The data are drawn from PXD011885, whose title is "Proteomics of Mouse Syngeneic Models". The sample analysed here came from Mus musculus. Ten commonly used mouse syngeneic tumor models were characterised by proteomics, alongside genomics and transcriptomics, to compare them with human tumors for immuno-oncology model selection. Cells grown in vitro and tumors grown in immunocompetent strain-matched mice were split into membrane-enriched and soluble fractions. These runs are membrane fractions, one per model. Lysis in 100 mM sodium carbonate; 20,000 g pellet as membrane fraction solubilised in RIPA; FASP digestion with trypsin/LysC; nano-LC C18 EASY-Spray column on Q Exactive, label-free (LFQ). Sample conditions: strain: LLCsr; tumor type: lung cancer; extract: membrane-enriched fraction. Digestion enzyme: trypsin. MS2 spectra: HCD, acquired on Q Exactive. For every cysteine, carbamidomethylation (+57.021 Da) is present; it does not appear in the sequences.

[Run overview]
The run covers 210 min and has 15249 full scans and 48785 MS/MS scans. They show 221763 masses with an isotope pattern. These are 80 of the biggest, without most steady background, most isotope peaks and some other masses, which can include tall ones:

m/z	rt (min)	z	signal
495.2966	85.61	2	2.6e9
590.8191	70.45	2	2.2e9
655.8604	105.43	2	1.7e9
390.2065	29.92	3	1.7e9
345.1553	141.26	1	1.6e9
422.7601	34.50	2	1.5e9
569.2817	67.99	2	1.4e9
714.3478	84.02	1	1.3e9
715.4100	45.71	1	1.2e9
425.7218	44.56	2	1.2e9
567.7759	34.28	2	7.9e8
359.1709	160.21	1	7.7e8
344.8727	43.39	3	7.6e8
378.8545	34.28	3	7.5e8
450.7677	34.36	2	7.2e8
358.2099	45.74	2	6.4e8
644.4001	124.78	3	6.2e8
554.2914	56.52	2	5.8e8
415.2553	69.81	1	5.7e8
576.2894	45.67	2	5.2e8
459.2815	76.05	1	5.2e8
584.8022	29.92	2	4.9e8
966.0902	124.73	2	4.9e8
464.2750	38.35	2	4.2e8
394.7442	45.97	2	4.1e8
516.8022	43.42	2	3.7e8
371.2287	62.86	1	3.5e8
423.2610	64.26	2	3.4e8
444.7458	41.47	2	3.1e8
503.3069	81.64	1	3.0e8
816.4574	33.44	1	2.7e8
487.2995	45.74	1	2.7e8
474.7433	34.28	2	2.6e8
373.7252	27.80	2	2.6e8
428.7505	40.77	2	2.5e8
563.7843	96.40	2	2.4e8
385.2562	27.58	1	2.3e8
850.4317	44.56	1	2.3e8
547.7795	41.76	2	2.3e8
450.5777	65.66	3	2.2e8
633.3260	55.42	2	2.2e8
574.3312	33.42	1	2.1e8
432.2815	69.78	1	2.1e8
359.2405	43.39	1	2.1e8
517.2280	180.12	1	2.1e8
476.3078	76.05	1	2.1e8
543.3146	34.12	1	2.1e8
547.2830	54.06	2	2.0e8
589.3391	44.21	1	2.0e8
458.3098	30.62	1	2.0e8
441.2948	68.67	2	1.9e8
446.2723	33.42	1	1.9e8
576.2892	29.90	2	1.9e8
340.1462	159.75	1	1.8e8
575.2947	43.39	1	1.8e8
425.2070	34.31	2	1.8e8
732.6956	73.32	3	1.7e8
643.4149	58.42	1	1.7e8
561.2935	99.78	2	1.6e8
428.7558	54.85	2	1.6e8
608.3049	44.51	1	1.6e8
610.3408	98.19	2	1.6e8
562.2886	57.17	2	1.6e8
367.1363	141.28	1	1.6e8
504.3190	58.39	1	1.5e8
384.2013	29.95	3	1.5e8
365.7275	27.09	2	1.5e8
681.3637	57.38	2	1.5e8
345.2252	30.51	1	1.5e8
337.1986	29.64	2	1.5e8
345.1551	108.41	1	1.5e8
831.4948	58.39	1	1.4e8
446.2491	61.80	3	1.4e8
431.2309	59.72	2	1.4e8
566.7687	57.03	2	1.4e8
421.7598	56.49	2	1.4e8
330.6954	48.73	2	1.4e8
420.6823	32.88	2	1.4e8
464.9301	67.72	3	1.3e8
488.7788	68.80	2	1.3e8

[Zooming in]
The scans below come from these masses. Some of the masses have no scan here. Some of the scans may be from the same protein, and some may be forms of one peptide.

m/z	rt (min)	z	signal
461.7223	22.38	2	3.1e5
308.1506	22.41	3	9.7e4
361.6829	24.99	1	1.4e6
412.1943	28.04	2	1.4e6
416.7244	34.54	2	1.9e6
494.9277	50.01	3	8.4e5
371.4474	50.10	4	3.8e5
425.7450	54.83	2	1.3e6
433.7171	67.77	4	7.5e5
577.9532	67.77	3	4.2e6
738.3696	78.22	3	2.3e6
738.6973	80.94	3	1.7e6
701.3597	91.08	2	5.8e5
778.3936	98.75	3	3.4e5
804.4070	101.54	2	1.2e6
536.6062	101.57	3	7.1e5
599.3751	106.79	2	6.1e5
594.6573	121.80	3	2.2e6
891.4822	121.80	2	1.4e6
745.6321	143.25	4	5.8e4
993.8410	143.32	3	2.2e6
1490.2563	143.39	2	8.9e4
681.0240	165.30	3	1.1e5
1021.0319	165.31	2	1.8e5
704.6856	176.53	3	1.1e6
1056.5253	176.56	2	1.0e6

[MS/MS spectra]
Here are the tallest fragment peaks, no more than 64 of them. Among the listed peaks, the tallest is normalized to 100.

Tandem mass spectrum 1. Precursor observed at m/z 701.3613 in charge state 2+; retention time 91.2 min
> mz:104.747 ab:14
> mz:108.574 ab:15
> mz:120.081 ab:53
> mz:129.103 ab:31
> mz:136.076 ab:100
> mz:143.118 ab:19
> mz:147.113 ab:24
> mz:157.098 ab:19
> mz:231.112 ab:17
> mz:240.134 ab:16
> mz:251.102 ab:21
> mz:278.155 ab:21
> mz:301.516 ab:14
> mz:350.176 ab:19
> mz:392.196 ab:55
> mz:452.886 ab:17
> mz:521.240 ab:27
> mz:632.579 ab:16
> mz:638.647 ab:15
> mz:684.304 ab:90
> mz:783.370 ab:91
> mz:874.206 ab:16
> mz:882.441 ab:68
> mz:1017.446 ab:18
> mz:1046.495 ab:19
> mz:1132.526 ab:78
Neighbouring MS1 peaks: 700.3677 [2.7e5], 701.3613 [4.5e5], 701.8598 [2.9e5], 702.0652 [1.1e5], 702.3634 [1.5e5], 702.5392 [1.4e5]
Peak labels: 147.113 (y1 +K); 278.155 (y2 +M); 392.196 (y3 +N); 521.240 (y4 +E); 684.304 (y5 +Y); 783.370 (y6 +V); 882.441 (y7 +V); 1132.526 (y9 +SY); 157.098 (b2 +VG); 129.103 (a2); 251.102 (internal SY); 136.076 (imm Y)
Match: VGISYVVYENMK
Probability correct: 99%
Close rivals: none close
From: Mitochondrial adenyl nucleotide antiporter SLC25A24 (Slc25a24, Q8BMD8)

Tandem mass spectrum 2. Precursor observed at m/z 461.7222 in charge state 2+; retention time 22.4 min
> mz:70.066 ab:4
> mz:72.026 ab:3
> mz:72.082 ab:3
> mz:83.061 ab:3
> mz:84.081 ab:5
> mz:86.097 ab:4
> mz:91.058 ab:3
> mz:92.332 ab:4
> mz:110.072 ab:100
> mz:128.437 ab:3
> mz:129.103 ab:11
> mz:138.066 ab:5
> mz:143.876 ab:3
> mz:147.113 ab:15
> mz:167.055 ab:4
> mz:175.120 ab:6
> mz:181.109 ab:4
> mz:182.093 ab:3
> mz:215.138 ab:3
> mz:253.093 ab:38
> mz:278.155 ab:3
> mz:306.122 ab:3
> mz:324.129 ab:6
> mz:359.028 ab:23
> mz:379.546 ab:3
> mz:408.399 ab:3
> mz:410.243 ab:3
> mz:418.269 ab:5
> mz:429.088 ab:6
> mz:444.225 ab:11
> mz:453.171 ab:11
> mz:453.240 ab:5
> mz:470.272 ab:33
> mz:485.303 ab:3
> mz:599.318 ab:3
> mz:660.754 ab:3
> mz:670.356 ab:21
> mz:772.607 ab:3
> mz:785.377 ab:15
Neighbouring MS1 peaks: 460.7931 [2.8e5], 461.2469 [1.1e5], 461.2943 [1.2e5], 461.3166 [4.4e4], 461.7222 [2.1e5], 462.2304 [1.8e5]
Peak labels: 175.120 (y1 +R); 470.272 (y4 +PPT); 599.318 (y5 +E); 670.356 (y6 +A); 785.377 (y7 +D); 253.093 (b2 +HD); 324.129 (b3 +A); 453.171 (b4 +E); 453.240 (y4-NH3); 306.122 (b3-H2O); 70.066 (imm P); 110.072 (imm H)
Match: HDAEPPTR
Probability correct: 99%
Close rivals: none close
From: Mitochondrial adenyl nucleotide antiporter SLC25A24 (Slc25a24, Q8BMD8)

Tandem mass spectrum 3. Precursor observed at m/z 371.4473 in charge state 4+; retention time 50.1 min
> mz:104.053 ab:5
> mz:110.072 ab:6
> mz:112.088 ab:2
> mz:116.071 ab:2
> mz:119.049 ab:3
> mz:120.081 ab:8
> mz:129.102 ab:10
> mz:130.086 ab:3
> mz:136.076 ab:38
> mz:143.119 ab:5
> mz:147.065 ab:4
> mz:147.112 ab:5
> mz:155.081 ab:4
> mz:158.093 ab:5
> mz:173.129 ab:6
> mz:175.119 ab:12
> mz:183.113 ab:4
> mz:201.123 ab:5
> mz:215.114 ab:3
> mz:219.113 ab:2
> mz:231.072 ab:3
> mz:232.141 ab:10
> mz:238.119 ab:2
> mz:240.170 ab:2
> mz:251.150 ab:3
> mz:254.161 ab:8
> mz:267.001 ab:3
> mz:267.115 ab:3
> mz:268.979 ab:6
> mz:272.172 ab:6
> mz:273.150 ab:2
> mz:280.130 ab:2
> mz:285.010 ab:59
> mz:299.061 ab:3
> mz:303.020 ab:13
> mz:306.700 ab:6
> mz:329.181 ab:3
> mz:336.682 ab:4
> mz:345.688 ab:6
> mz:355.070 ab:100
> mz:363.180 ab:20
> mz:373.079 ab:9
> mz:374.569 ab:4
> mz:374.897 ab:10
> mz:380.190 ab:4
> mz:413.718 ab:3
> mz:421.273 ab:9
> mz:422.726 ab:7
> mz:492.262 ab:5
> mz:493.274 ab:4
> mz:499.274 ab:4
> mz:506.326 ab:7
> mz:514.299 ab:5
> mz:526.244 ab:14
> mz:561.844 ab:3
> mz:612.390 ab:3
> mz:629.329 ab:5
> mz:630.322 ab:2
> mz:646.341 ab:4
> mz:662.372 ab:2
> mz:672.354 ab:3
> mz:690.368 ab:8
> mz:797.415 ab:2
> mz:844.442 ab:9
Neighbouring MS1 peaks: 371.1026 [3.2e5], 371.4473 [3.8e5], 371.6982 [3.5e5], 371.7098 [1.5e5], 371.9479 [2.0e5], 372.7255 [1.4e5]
Peak labels: 175.119 (y1 +R); 232.141 (y2 +G); 363.180 (y3 +M); 526.244 (y4 +Y); 254.161 (b2 +RP); 690.368 (b6); 345.688 (b6 2+); 844.442 (b8 +PG); 422.726 (b8 2+); 158.093 (y1-NH3); 215.114 (y2-NH3); 672.354 (b6-H2O); 336.682 (b6-H2O 2+); 413.718 (b8-H2O 2+); 662.372 (a6); 629.329 (internal PTPGIY); 104.053 (imm M); 110.072 (imm H); 112.088 (imm R-NH3); 136.076 (imm Y)
Match: RPHTPTPGIYMGR
Probability correct: 99%
Close rivals: none close
From: Transformer-2 protein homolog beta (Tra2b, P62996)

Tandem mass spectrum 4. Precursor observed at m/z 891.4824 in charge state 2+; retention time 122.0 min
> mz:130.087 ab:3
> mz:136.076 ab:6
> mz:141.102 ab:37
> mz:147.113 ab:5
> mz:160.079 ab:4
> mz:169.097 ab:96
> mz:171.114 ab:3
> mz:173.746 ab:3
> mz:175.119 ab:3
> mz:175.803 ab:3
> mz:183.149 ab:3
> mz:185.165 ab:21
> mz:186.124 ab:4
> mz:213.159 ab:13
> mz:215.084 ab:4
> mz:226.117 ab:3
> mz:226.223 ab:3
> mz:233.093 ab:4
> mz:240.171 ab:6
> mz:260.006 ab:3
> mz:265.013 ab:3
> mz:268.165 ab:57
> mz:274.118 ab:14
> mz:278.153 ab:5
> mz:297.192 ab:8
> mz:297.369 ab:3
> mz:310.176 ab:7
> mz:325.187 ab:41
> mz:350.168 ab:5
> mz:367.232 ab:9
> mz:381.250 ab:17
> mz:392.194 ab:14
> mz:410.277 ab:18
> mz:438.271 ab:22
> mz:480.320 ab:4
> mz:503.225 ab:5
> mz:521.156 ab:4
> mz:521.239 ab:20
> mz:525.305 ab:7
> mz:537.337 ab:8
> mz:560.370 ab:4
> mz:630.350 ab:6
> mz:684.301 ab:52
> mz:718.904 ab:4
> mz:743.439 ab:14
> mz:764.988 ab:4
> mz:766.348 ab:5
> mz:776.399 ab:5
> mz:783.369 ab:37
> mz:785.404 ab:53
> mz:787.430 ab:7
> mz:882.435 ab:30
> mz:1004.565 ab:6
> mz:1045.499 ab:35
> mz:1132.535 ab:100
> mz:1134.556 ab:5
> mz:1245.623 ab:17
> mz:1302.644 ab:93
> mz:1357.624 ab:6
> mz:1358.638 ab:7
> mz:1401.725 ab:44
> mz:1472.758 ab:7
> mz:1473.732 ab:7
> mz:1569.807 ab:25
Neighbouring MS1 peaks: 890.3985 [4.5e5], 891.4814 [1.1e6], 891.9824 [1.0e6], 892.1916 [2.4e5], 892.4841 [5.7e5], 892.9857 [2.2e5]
Relative to scan 1, this peptide measures about 380.24 Da heavier. Recurring here: that scan's y1, y2, y3, y4, y5, y6, y7 and y9. Moved by the same mass: scan 1's b2 to 537.337 (b6 here).
Peak labels: 147.113 (y1 +K); 278.153 (y2 +M); 392.194 (y3 +N); 521.239 (y4 +E); 684.301 (y5 +Y); 783.369 (y6 +V); 882.435 (y7 +V); 1045.499 (y8 +Y); 1132.535 (y9 +S); 1245.623 (y10 +I); 1302.644 (y11 +G); 1401.725 (y12 +V); 1472.758 (y13 +A); 1569.807 (y14 +P); 785.404 (y14 2+); 213.159 (b2 +VL); 381.250 (b4 +PA); 480.320 (b5 +V); 537.337 (b6 +G); 130.087 (y1-NH3); 503.225 (y4-H2O); 766.348 (y6-NH3); 776.399 (y14-H2O 2+); 185.165 (a2); 141.102 (internal PA-CO); 169.097 (internal PA); 171.114 (internal AV); 268.165 (internal PAV); 325.187 (internal PAVG); 438.271 (internal PAVGI); 525.305 (internal PAVGIS); 136.076 (imm Y)
Match: VLPAVGISYVVYENMK
Probability correct: 99%
Close rivals: none close
From: Mitochondrial adenyl nucleotide antiporter SLC25A24 (Slc25a24, Q8BMD8)

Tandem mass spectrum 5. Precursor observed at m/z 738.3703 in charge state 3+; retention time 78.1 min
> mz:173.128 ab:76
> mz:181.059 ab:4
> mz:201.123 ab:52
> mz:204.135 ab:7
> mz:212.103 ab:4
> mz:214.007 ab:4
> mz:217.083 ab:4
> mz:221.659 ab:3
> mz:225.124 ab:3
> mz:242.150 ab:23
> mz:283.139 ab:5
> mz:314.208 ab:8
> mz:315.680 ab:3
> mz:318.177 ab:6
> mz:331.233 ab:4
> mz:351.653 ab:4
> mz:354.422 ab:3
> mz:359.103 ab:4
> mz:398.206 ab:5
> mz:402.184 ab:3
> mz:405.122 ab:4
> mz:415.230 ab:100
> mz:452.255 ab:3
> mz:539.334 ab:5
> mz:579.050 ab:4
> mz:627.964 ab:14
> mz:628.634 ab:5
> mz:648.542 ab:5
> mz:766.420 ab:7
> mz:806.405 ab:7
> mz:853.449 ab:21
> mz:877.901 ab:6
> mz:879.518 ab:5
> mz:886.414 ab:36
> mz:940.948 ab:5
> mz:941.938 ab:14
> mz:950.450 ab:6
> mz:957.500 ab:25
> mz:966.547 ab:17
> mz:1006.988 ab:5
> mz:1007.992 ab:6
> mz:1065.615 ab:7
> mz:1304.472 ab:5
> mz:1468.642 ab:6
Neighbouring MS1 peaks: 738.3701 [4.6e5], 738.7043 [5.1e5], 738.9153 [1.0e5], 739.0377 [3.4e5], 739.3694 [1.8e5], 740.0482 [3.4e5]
Peak labels: 204.135 (y2 +GK); 318.177 (y3 +N); 415.230 (y4 +P); 766.420 (y7 +HTI); 853.449 (y8 +S); 966.547 (y9 +I); 1065.615 (y10 +V); 806.405 (y15 2+); 886.414 (y16 2+ +C); 950.450 (y17 2+ +Q); 1006.988 (y18 2+ +L); 201.123 (b2 +SI); 314.208 (b3 +L); 398.206 (y4-NH3); 877.901 (y16-NH3 2+); 941.938 (y17-NH3 2+); 173.128 (a2); 212.103 (internal PN); 217.083 (internal SE); 242.150 (internal LQ)
Match: SILQCSENSEVISHTIPNGK
Probability correct: 99%
Close rivals: none close
From: Sodium/myo-inositol cotransporter (Slc5a3, Q9JKZ2)

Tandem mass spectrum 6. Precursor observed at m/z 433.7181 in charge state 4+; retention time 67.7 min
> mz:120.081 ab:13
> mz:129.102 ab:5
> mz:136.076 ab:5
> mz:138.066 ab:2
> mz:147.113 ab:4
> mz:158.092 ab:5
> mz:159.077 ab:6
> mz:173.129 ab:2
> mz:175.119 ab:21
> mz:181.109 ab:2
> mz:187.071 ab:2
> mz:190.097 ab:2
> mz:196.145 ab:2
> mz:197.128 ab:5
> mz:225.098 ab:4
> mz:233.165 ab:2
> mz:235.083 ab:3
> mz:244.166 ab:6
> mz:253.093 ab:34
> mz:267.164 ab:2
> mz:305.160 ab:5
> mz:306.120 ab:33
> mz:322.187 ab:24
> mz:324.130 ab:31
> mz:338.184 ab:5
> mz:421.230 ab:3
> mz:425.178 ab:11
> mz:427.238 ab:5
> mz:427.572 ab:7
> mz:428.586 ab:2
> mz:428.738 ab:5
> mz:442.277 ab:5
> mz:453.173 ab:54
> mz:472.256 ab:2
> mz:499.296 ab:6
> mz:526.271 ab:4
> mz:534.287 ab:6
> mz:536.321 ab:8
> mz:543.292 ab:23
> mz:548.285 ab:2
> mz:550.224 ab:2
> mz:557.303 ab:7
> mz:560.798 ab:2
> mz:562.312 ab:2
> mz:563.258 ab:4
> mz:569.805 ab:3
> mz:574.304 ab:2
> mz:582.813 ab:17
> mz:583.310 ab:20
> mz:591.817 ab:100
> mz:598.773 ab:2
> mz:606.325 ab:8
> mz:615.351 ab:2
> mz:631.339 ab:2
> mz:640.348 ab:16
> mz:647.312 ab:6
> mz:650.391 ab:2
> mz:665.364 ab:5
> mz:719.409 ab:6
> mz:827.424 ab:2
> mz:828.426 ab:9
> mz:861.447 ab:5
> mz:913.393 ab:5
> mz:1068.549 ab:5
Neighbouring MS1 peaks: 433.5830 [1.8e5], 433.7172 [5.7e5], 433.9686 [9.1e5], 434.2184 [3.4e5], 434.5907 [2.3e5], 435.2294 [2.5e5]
Compared with scan 2, this peptide measures about 809.41 Da heavier. The peaks in common include that scan's b2, b3, b4 and y1.
Peak labels: 175.119 (y1 +R); 322.187 (y2 +F); 536.321 (y4 +TL); 665.364 (y5 +E); 828.426 (y6 +Y); 543.292 (y8 2+ +TR); 591.817 (y9 2+ +P); 640.348 (y10 2+ +P); 427.238 (y10 3+); 253.093 (b2 +HD); 324.130 (b3 +A); 453.173 (b4 +E); 550.224 (b5 +P); 598.773 (b10 2+); 158.092 (y1-NH3); 305.160 (y2-NH3); 1068.549 (y8-NH3); 534.287 (y8-H2O 2+); 582.813 (y9-H2O 2+); 583.310 (y9-NH3 2+); 631.339 (y10-H2O 2+); 235.083 (b2-H2O); 306.120 (b3-H2O); 225.098 (a2); 425.178 (a4); 159.077 (internal DA-CO); 187.071 (internal DA); 647.312 (internal PTRYE); 120.081 (imm F); 136.076 (imm Y); 427.572 (y10 3+ iso1)
Match: HDAEPPTRYETLFR
Probability correct: 99%
Close rivals: none close
From: Mitochondrial adenyl nucleotide antiporter SLC25A24 (Slc25a24, Q8BMD8)

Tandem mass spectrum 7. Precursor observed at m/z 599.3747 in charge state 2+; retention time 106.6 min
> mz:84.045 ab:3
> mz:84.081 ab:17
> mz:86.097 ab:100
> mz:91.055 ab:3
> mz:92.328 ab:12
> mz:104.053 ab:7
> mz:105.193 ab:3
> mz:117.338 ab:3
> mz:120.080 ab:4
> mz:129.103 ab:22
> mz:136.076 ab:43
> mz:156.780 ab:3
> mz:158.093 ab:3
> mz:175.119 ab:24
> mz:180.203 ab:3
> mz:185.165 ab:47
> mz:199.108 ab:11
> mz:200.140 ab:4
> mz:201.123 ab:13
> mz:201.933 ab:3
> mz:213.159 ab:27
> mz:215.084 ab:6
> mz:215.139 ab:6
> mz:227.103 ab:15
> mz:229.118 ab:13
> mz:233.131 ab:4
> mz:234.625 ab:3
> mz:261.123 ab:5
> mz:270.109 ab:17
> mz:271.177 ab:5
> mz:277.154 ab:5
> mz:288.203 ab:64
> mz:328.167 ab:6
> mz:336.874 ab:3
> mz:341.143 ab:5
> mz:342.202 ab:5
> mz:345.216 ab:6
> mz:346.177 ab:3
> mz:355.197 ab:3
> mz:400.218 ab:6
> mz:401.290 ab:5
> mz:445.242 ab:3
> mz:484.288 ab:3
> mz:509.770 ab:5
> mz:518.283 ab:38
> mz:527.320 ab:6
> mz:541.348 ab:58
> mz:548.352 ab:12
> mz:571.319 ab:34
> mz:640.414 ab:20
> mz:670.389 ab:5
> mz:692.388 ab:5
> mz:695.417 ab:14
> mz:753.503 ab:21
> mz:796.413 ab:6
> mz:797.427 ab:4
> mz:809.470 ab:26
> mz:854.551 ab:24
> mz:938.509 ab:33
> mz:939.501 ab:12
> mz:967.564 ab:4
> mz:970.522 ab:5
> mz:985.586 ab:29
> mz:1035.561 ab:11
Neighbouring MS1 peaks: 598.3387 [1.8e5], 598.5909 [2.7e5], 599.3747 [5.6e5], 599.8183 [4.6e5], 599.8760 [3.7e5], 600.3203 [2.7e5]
Peak labels: 175.119 (y1 +R); 288.203 (y2 +L); 541.348 (y5 +PVG); 271.177 (y5 2+); 640.414 (y6 +V); 753.503 (y7 +L); 854.551 (y8 +T); 985.586 (y9 +M); 213.159 (b2 +LV); 445.242 (b4 +MT); 158.093 (y1-NH3); 967.564 (y9-H2O); 484.288 (y9-H2O 2+); 185.165 (a2); 215.139 (internal TL); 86.097 (imm L/I); 104.053 (imm M)
Match: LVMTLVPVGLR
Probability correct: 99%
Close rivals: none close
From: Sodium/myo-inositol cotransporter (Slc5a3, Q9JKZ2)

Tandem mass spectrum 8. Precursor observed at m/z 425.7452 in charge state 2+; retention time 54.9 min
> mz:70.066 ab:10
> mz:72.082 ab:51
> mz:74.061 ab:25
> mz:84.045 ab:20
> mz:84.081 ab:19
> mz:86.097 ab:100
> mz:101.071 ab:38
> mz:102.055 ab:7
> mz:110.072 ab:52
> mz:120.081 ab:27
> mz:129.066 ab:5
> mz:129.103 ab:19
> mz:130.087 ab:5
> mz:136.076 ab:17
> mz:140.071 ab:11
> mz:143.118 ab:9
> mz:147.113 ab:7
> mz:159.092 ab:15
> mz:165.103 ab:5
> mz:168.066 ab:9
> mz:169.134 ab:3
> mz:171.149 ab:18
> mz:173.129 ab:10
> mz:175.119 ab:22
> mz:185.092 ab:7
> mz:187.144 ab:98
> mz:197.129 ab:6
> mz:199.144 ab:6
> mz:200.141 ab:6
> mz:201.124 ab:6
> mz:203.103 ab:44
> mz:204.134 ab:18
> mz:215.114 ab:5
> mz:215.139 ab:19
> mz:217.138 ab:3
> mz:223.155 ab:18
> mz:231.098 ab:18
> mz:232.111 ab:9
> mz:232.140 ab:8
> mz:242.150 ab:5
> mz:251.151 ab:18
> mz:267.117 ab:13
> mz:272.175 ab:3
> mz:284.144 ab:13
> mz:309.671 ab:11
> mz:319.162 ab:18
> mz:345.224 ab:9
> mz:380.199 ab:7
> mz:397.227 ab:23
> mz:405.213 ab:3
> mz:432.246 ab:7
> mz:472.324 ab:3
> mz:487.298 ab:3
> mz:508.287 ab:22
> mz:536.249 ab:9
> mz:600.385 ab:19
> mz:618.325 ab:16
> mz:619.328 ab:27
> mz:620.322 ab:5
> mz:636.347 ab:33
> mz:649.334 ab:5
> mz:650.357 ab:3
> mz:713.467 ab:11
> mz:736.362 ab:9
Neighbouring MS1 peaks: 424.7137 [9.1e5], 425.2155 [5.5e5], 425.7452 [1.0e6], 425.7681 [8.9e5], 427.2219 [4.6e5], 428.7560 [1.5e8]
Peak labels: 175.119 (y1 +R); 232.140 (y2 +G); 345.224 (y3 +L); 508.287 (y4 +Y); 636.347 (y5 +Q); 215.139 (b2 +TL); 215.114 (y2-NH3); 197.129 (b2-H2O); 74.061 (a1); 187.144 (a2); 405.213 (internal LQY); 84.045 (imm Q-NH3); 86.097 (imm L/I); 101.071 (imm Q); 136.076 (imm Y)
Match: TLQYLGR
Probability correct: 99%
Close rivals: none close
From: Small ribosomal subunit protein mS25 (Mrps25, Q9D125)

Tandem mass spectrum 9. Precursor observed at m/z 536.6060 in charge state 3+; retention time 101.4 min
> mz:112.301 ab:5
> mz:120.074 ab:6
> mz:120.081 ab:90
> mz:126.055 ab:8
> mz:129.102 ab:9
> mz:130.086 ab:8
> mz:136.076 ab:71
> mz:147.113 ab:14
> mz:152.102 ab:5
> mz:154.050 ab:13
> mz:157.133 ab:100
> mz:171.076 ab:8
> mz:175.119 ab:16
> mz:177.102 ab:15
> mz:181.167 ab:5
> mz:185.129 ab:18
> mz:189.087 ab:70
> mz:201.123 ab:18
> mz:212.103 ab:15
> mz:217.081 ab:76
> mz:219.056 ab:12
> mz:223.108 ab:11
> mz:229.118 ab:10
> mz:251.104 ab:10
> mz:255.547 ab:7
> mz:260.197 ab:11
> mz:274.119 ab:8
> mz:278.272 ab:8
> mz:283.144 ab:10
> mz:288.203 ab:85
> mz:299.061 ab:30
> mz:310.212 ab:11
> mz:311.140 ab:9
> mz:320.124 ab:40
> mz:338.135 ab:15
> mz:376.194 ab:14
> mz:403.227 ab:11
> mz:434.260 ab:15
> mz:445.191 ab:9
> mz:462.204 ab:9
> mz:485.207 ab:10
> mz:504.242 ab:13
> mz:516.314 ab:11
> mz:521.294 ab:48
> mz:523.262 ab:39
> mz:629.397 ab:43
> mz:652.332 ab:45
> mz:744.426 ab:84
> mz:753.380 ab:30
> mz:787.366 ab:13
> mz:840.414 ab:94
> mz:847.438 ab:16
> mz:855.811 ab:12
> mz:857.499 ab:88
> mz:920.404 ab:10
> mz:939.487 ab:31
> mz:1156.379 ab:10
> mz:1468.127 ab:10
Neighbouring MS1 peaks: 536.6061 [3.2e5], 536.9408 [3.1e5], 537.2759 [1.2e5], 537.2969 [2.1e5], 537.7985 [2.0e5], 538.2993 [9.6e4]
Peak labels: 147.113 (y1 +K); 260.197 (y2 +I); 434.260 (y4 +SS); 521.294 (y5 +S); 652.332 (y6 +M); 753.380 (y7 +T); 840.414 (y8 +S); 939.487 (y9 +V); 185.129 (b2 +AI); 129.102 (y1-H2O); 130.086 (y1-NH3); 504.242 (b5-H2O); 157.133 (a2); 320.124 (internal SSY-H2O); 338.135 (internal SSY); 485.207 (internal SSYF); 120.081 (imm F); 136.076 (imm Y)
Match: AISSYFVSTMSSSIK
Probability correct: 99%
Close rivals: none close
From: Core histone macro-H2A.1 (Macroh2a1, Q9QZQ8)
Apparently also in the isolation window: SELDLLDIR (2+, m/z 537.30): 175.119 (y1); 217.081 (b2); 288.203 (y2); 403.227 (y3); 445.191 (b4); 516.314 (y4); 629.397 (y5); 744.426 (y6)

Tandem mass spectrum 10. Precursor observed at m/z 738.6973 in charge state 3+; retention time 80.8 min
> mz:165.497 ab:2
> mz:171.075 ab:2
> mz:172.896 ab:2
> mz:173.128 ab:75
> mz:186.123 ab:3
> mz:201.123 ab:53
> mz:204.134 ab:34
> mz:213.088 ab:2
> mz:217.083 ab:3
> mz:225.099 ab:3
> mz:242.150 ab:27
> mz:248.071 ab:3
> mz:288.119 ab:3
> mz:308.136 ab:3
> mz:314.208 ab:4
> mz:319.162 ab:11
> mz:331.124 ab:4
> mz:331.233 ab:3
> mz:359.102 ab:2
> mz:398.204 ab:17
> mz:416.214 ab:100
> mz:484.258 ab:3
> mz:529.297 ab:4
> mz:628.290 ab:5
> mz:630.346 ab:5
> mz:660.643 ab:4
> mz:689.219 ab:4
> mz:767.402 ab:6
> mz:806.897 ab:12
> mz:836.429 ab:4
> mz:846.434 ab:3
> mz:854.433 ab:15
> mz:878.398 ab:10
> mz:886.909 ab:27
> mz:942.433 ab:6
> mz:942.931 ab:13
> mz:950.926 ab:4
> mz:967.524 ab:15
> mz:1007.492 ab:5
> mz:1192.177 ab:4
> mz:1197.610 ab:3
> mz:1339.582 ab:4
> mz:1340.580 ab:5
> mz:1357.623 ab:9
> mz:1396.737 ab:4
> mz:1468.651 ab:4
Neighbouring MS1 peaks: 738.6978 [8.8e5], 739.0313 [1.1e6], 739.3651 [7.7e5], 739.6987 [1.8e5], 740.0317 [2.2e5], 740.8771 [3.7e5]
Relative to scan 5, the neutral mass is about 0.98 Da heavier. Recurring here: that scan's b2, b3 and y2. Shifted by that mass: scan 5's y3 to 319.162, y4 to 416.214, y7 to 767.402, y8 to 854.433, y9 to 967.524.
Peak labels: 204.134 (y2 +GK); 319.162 (y3 +N[Deamidated]); 416.214 (y4 +P); 529.297 (y5 +I); 630.346 (y6 +T); 767.402 (y7 +H); 854.433 (y8 +S); 967.524 (y9 +I); 484.258 (y9 2+); 806.897 (y15 2+); 886.909 (y16 2+ +C); 950.926 (y17 2+ +Q); 1007.492 (y18 2+ +L); 201.123 (b2 +SI); 314.208 (b3 +L); 186.123 (y2-H2O); 398.204 (y4-H2O); 836.429 (y8-H2O); 878.398 (y16-NH3 2+); 942.433 (y17-NH3 2+); 173.128 (a2); 213.088 (internal PN[Deamidated]); 217.083 (internal SE); 225.099 (internal SH); 242.150 (internal LQ); 248.071 (internal CS); 331.124 (internal SEN); 942.931 (y17-NH3 2+ iso1)
Match: SILQCSENSEVISHTIPN[Deamidated]GK
Probability correct: 99%
Close rivals: none close
From: Sodium/myo-inositol cotransporter (Slc5a3, Q9JKZ2)

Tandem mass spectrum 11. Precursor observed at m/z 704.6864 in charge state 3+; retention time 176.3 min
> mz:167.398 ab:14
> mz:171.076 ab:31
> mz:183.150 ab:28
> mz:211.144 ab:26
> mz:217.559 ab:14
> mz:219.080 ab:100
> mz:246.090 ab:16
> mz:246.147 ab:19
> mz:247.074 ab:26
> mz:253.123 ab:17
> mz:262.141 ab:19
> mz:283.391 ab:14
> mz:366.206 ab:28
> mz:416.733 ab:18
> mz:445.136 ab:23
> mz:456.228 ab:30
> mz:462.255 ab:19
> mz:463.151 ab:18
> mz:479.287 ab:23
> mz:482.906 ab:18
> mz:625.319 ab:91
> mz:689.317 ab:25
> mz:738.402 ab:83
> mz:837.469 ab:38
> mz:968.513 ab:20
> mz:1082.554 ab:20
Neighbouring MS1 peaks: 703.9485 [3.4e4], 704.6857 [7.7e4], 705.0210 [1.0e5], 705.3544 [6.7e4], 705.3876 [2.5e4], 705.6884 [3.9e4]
Peak labels: 262.141 (y2 +DK); 462.255 (y4 +SI); 625.319 (y5 +Y); 738.402 (y6 +I); 837.469 (y7 +V); 968.513 (y8 +M); 1082.554 (y9 +N); 247.074 (b2 +DM); 463.151 (b4 +ES); 689.317 (b6 +LL); 445.136 (b4-H2O); 219.080 (a2); 183.150 (internal LP-CO); 211.144 (internal LP); 246.090 (internal MN); 456.228 (internal PLMN)
Match: DMESLLPLMNMVIYSIDK
Probability correct: 99%
Close rivals: none close
From: PAT complex subunit CCDC47 (Ccdc47, Q9D024)

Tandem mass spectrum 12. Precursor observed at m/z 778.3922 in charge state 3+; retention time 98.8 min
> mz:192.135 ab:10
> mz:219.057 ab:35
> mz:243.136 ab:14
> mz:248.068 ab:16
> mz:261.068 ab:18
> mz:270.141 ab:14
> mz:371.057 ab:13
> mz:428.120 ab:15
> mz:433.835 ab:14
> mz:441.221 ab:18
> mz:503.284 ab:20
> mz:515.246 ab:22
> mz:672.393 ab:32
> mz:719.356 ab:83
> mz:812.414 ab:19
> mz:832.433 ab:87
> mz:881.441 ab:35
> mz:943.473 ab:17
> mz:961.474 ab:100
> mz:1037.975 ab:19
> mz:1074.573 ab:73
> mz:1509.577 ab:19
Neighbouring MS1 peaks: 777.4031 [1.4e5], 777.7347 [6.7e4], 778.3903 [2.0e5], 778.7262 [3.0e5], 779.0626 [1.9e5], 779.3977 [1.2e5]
Peak labels: 503.284 (y4); 719.356 (y6 +SE); 832.433 (y7 +L); 961.474 (y8 +E); 1074.573 (y9 +L); 515.246 (b5); 812.414 (b8 +PTV); 243.136 (y4-H2O 2+); 943.473 (y8-H2O); 881.441 (b9-H2O); 441.221 (b9-H2O 2+); 248.068 (internal SC)
Match: DAEKAPTVSISCLELSENLEK
Probability correct: 90%
Close rivals: none close
From: Proton-coupled zinc antiporter SLC30A1 (Slc30a1, Q60738)

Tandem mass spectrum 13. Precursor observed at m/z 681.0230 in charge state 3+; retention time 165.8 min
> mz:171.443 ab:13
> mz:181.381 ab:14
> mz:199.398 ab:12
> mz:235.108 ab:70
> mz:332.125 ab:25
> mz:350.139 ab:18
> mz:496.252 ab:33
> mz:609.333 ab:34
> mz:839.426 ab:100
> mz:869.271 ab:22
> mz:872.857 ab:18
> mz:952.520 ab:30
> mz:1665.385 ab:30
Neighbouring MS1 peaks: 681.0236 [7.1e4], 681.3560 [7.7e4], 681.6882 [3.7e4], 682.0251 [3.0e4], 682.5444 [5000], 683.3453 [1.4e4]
Peak labels: 496.252 (y4); 609.333 (y5 +L); 839.426 (y7 +TE); 952.520 (y8 +I); 350.139 (b3 +DFS); 332.125 (b3-H2O); 235.108 (a2)
Match: DFSLILDDVAITELSFSR
Probability correct: 90%
Close rivals: none close
From: Prohibitin-2 (Phb2, O35129)

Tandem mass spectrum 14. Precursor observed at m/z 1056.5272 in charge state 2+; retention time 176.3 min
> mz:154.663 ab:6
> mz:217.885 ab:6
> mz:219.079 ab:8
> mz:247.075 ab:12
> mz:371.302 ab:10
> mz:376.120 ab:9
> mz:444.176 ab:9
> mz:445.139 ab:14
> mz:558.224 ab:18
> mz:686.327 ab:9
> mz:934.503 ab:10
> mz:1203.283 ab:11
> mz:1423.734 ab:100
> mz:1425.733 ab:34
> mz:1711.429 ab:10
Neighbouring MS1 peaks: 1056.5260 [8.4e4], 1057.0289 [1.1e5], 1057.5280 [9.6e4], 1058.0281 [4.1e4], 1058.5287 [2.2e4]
Peak labels: 1423.734 (y12); 247.075 (b2 +DM); 376.120 (b3 +E); 445.139 (b4-H2O); 558.224 (b5-H2O); 219.079 (a2)
Match: DMESLLPLMNMVIYSIDK
Probability correct: 60%
Close rivals: none close
From: PAT complex subunit CCDC47 (Ccdc47, Q9D024), if the peptide is right

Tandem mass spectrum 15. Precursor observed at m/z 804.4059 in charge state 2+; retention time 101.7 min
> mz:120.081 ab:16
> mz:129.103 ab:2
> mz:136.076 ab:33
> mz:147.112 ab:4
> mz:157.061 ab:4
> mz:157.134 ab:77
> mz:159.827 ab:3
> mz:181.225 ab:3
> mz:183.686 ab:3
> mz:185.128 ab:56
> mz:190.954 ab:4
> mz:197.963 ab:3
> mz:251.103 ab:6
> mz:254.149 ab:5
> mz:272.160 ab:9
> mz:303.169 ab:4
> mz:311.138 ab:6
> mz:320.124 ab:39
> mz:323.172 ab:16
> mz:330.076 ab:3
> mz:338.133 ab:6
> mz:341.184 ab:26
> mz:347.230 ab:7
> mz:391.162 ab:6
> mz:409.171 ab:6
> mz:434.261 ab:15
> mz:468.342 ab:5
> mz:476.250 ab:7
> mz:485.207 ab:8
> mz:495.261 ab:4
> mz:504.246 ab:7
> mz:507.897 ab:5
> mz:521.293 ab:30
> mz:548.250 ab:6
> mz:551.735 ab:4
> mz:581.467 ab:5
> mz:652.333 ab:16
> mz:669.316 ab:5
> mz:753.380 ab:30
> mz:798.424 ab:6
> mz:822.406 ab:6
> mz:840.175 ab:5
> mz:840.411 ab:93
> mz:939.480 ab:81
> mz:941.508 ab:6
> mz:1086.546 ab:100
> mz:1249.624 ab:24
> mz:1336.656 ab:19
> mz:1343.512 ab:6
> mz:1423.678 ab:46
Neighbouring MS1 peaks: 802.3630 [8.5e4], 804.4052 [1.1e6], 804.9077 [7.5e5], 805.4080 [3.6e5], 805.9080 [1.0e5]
Same neutral mass as scan 9, at another charge and at about the same time. Recurring here: scan 9's b2, y1, y4, y5, y6, y7, y8 and y9.
Peak labels: 147.112 (y1 +K); 347.230 (y3 +SI); 434.261 (y4 +S); 521.293 (y5 +S); 652.333 (y6 +M); 753.380 (y7 +T); 840.411 (y8 +S); 939.480 (y9 +V); 1086.546 (y10 +F); 1249.624 (y11 +Y); 1336.656 (y12 +S); 1423.678 (y13 +S); 185.128 (b2 +AI); 272.160 (b3 +S); 669.316 (b6 +SYF); 129.103 (y1-H2O); 822.406 (y8-H2O); 254.149 (b3-H2O); 341.184 (b4-H2O); 504.246 (b5-H2O); 157.134 (a2); 251.103 (internal SY); 311.138 (internal YF); 320.124 (internal SSY-H2O); 338.133 (internal SSY); 120.081 (imm F); 136.076 (imm Y)
Match: AISSYFVSTMSSSIK
Probability correct: 99%
Close rivals: none close
From: Core histone macro-H2A.1 (Macroh2a1, Q9QZQ8)

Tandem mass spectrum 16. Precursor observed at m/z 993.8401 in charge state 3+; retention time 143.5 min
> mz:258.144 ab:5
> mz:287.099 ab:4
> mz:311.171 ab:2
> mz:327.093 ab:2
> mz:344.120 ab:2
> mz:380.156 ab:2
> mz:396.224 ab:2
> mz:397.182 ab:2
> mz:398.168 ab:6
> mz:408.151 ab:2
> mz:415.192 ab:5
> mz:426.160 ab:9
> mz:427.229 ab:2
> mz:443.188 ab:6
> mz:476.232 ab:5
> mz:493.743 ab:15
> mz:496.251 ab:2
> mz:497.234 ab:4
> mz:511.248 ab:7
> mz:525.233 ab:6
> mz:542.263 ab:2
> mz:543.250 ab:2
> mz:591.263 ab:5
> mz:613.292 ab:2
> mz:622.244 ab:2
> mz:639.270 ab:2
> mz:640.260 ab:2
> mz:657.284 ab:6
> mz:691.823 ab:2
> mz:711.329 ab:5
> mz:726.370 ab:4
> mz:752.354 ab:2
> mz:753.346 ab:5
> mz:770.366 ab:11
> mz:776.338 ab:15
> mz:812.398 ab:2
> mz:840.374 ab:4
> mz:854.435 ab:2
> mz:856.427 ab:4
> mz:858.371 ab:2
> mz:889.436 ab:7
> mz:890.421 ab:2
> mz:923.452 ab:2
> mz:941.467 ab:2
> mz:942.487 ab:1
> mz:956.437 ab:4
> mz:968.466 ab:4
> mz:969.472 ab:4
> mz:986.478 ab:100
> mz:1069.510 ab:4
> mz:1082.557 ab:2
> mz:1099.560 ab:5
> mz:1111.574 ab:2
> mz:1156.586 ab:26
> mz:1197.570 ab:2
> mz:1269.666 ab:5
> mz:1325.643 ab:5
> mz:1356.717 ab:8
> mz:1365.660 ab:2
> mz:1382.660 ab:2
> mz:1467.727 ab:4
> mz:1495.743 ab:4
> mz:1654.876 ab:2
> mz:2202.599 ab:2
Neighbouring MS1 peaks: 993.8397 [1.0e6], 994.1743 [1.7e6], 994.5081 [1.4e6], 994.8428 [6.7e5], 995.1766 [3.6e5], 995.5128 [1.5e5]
Peak labels: 476.232 (y4); 591.263 (y5 +D); 776.338 (y7 +GQ); 889.436 (y8 +L); 986.478 (y9 +P); 493.743 (y9 2+); 1099.560 (y10 +I); 1156.586 (y11 +G); 1269.666 (y12 +L); 1356.717 (y13 +S); 1654.876 (y16 +GLQ); 287.099 (b3 +NGD); 344.120 (b4 +G); 443.188 (b5 +V); 542.263 (b6 +V); 657.284 (b7 +D); 770.366 (b8 +I); 956.437 (b10 +GE); 1069.510 (b11 +L); 1197.570 (b12 +Q); 1325.643 (b13 +Q); 1382.660 (b14 +G); 1495.743 (b15 +L); 258.144 (y2-H2O); 380.156 (y7-NH3 2+); 968.466 (y9-H2O); 1082.557 (y10-NH3); 1467.727 (y14-NH3); 327.093 (b4-NH3); 426.160 (b5-NH3); 525.233 (b6-NH3); 639.270 (b7-H2O); 640.260 (b7-NH3); 752.354 (b8-H2O); 753.346 (b8-NH3); 415.192 (a5); 396.224 (internal PLGQ); 427.229 (internal LQQG); 511.248 (internal PLGQD); 969.472 (y9-H2O iso1)
Match: NGDGVVDIGELQQGLQSLGIPLGQDAEEK
Probability correct: 99%
Close rivals: none close
From: Mitochondrial adenyl nucleotide antiporter SLC25A24 (Slc25a24, Q8BMD8)

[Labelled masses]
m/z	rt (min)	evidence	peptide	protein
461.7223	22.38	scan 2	HDAEPPTR	Slc25a24
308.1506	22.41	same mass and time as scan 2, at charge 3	HDAEPPTR	Slc25a24
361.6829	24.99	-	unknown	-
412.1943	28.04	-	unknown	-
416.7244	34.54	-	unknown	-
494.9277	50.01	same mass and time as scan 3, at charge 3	RPHTPTPGIYMGR	Tra2b
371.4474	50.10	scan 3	RPHTPTPGIYMGR	Tra2b
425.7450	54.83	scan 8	TLQYLGR	Mrps25
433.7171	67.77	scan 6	HDAEPPTRYETLFR	Slc25a24
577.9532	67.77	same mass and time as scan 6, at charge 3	HDAEPPTRYETLFR	Slc25a24
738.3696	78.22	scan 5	SILQCSENSEVISHTIPNGK	Slc5a3
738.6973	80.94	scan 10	SILQCSENSEVISHTIPN[Deamidated]GK	Slc5a3
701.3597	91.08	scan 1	VGISYVVYENMK	Slc25a24
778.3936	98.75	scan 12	DAEKAPTVSISCLELSENLEK	Slc30a1
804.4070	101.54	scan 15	AISSYFVSTMSSSIK	Macroh2a1
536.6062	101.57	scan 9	AISSYFVSTMSSSIK	Macroh2a1
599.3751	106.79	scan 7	LVMTLVPVGLR	Slc5a3
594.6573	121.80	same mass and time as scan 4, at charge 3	VLPAVGISYVVYENMK	Slc25a24
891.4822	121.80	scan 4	VLPAVGISYVVYENMK	Slc25a24
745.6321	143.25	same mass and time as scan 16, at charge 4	NGDGVVDIGELQQGLQSLGIPLGQDAEEK	Slc25a24
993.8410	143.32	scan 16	NGDGVVDIGELQQGLQSLGIPLGQDAEEK	Slc25a24
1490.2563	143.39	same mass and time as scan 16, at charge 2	NGDGVVDIGELQQGLQSLGIPLGQDAEEK	Slc25a24
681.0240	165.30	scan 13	DFSLILDDVAITELSFSR	Phb2
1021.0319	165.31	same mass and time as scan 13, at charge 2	DFSLILDDVAITELSFSR	Phb2
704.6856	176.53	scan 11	DMESLLPLMNMVIYSIDK	Ccdc47
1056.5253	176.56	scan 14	DMESLLPLMNMVIYSIDK (uncertain)	Ccdc47, if the peptide is right

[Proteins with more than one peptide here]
- Scans 1, 2, 4, 6 and 16: 5 peptides of Mitochondrial adenyl nucleotide antiporter SLC25A24 (Slc25a24, Q8BMD8). These scans cover residues 16-29, 34-62 and 452-467 of its 475 residues.
- Scans 5, 7 and 10: 2 peptides of Sodium/myo-inositol cotransporter (Slc5a3, Q9JKZ2). These scans cover residues 354-364 and 571-590 of its 718 residues.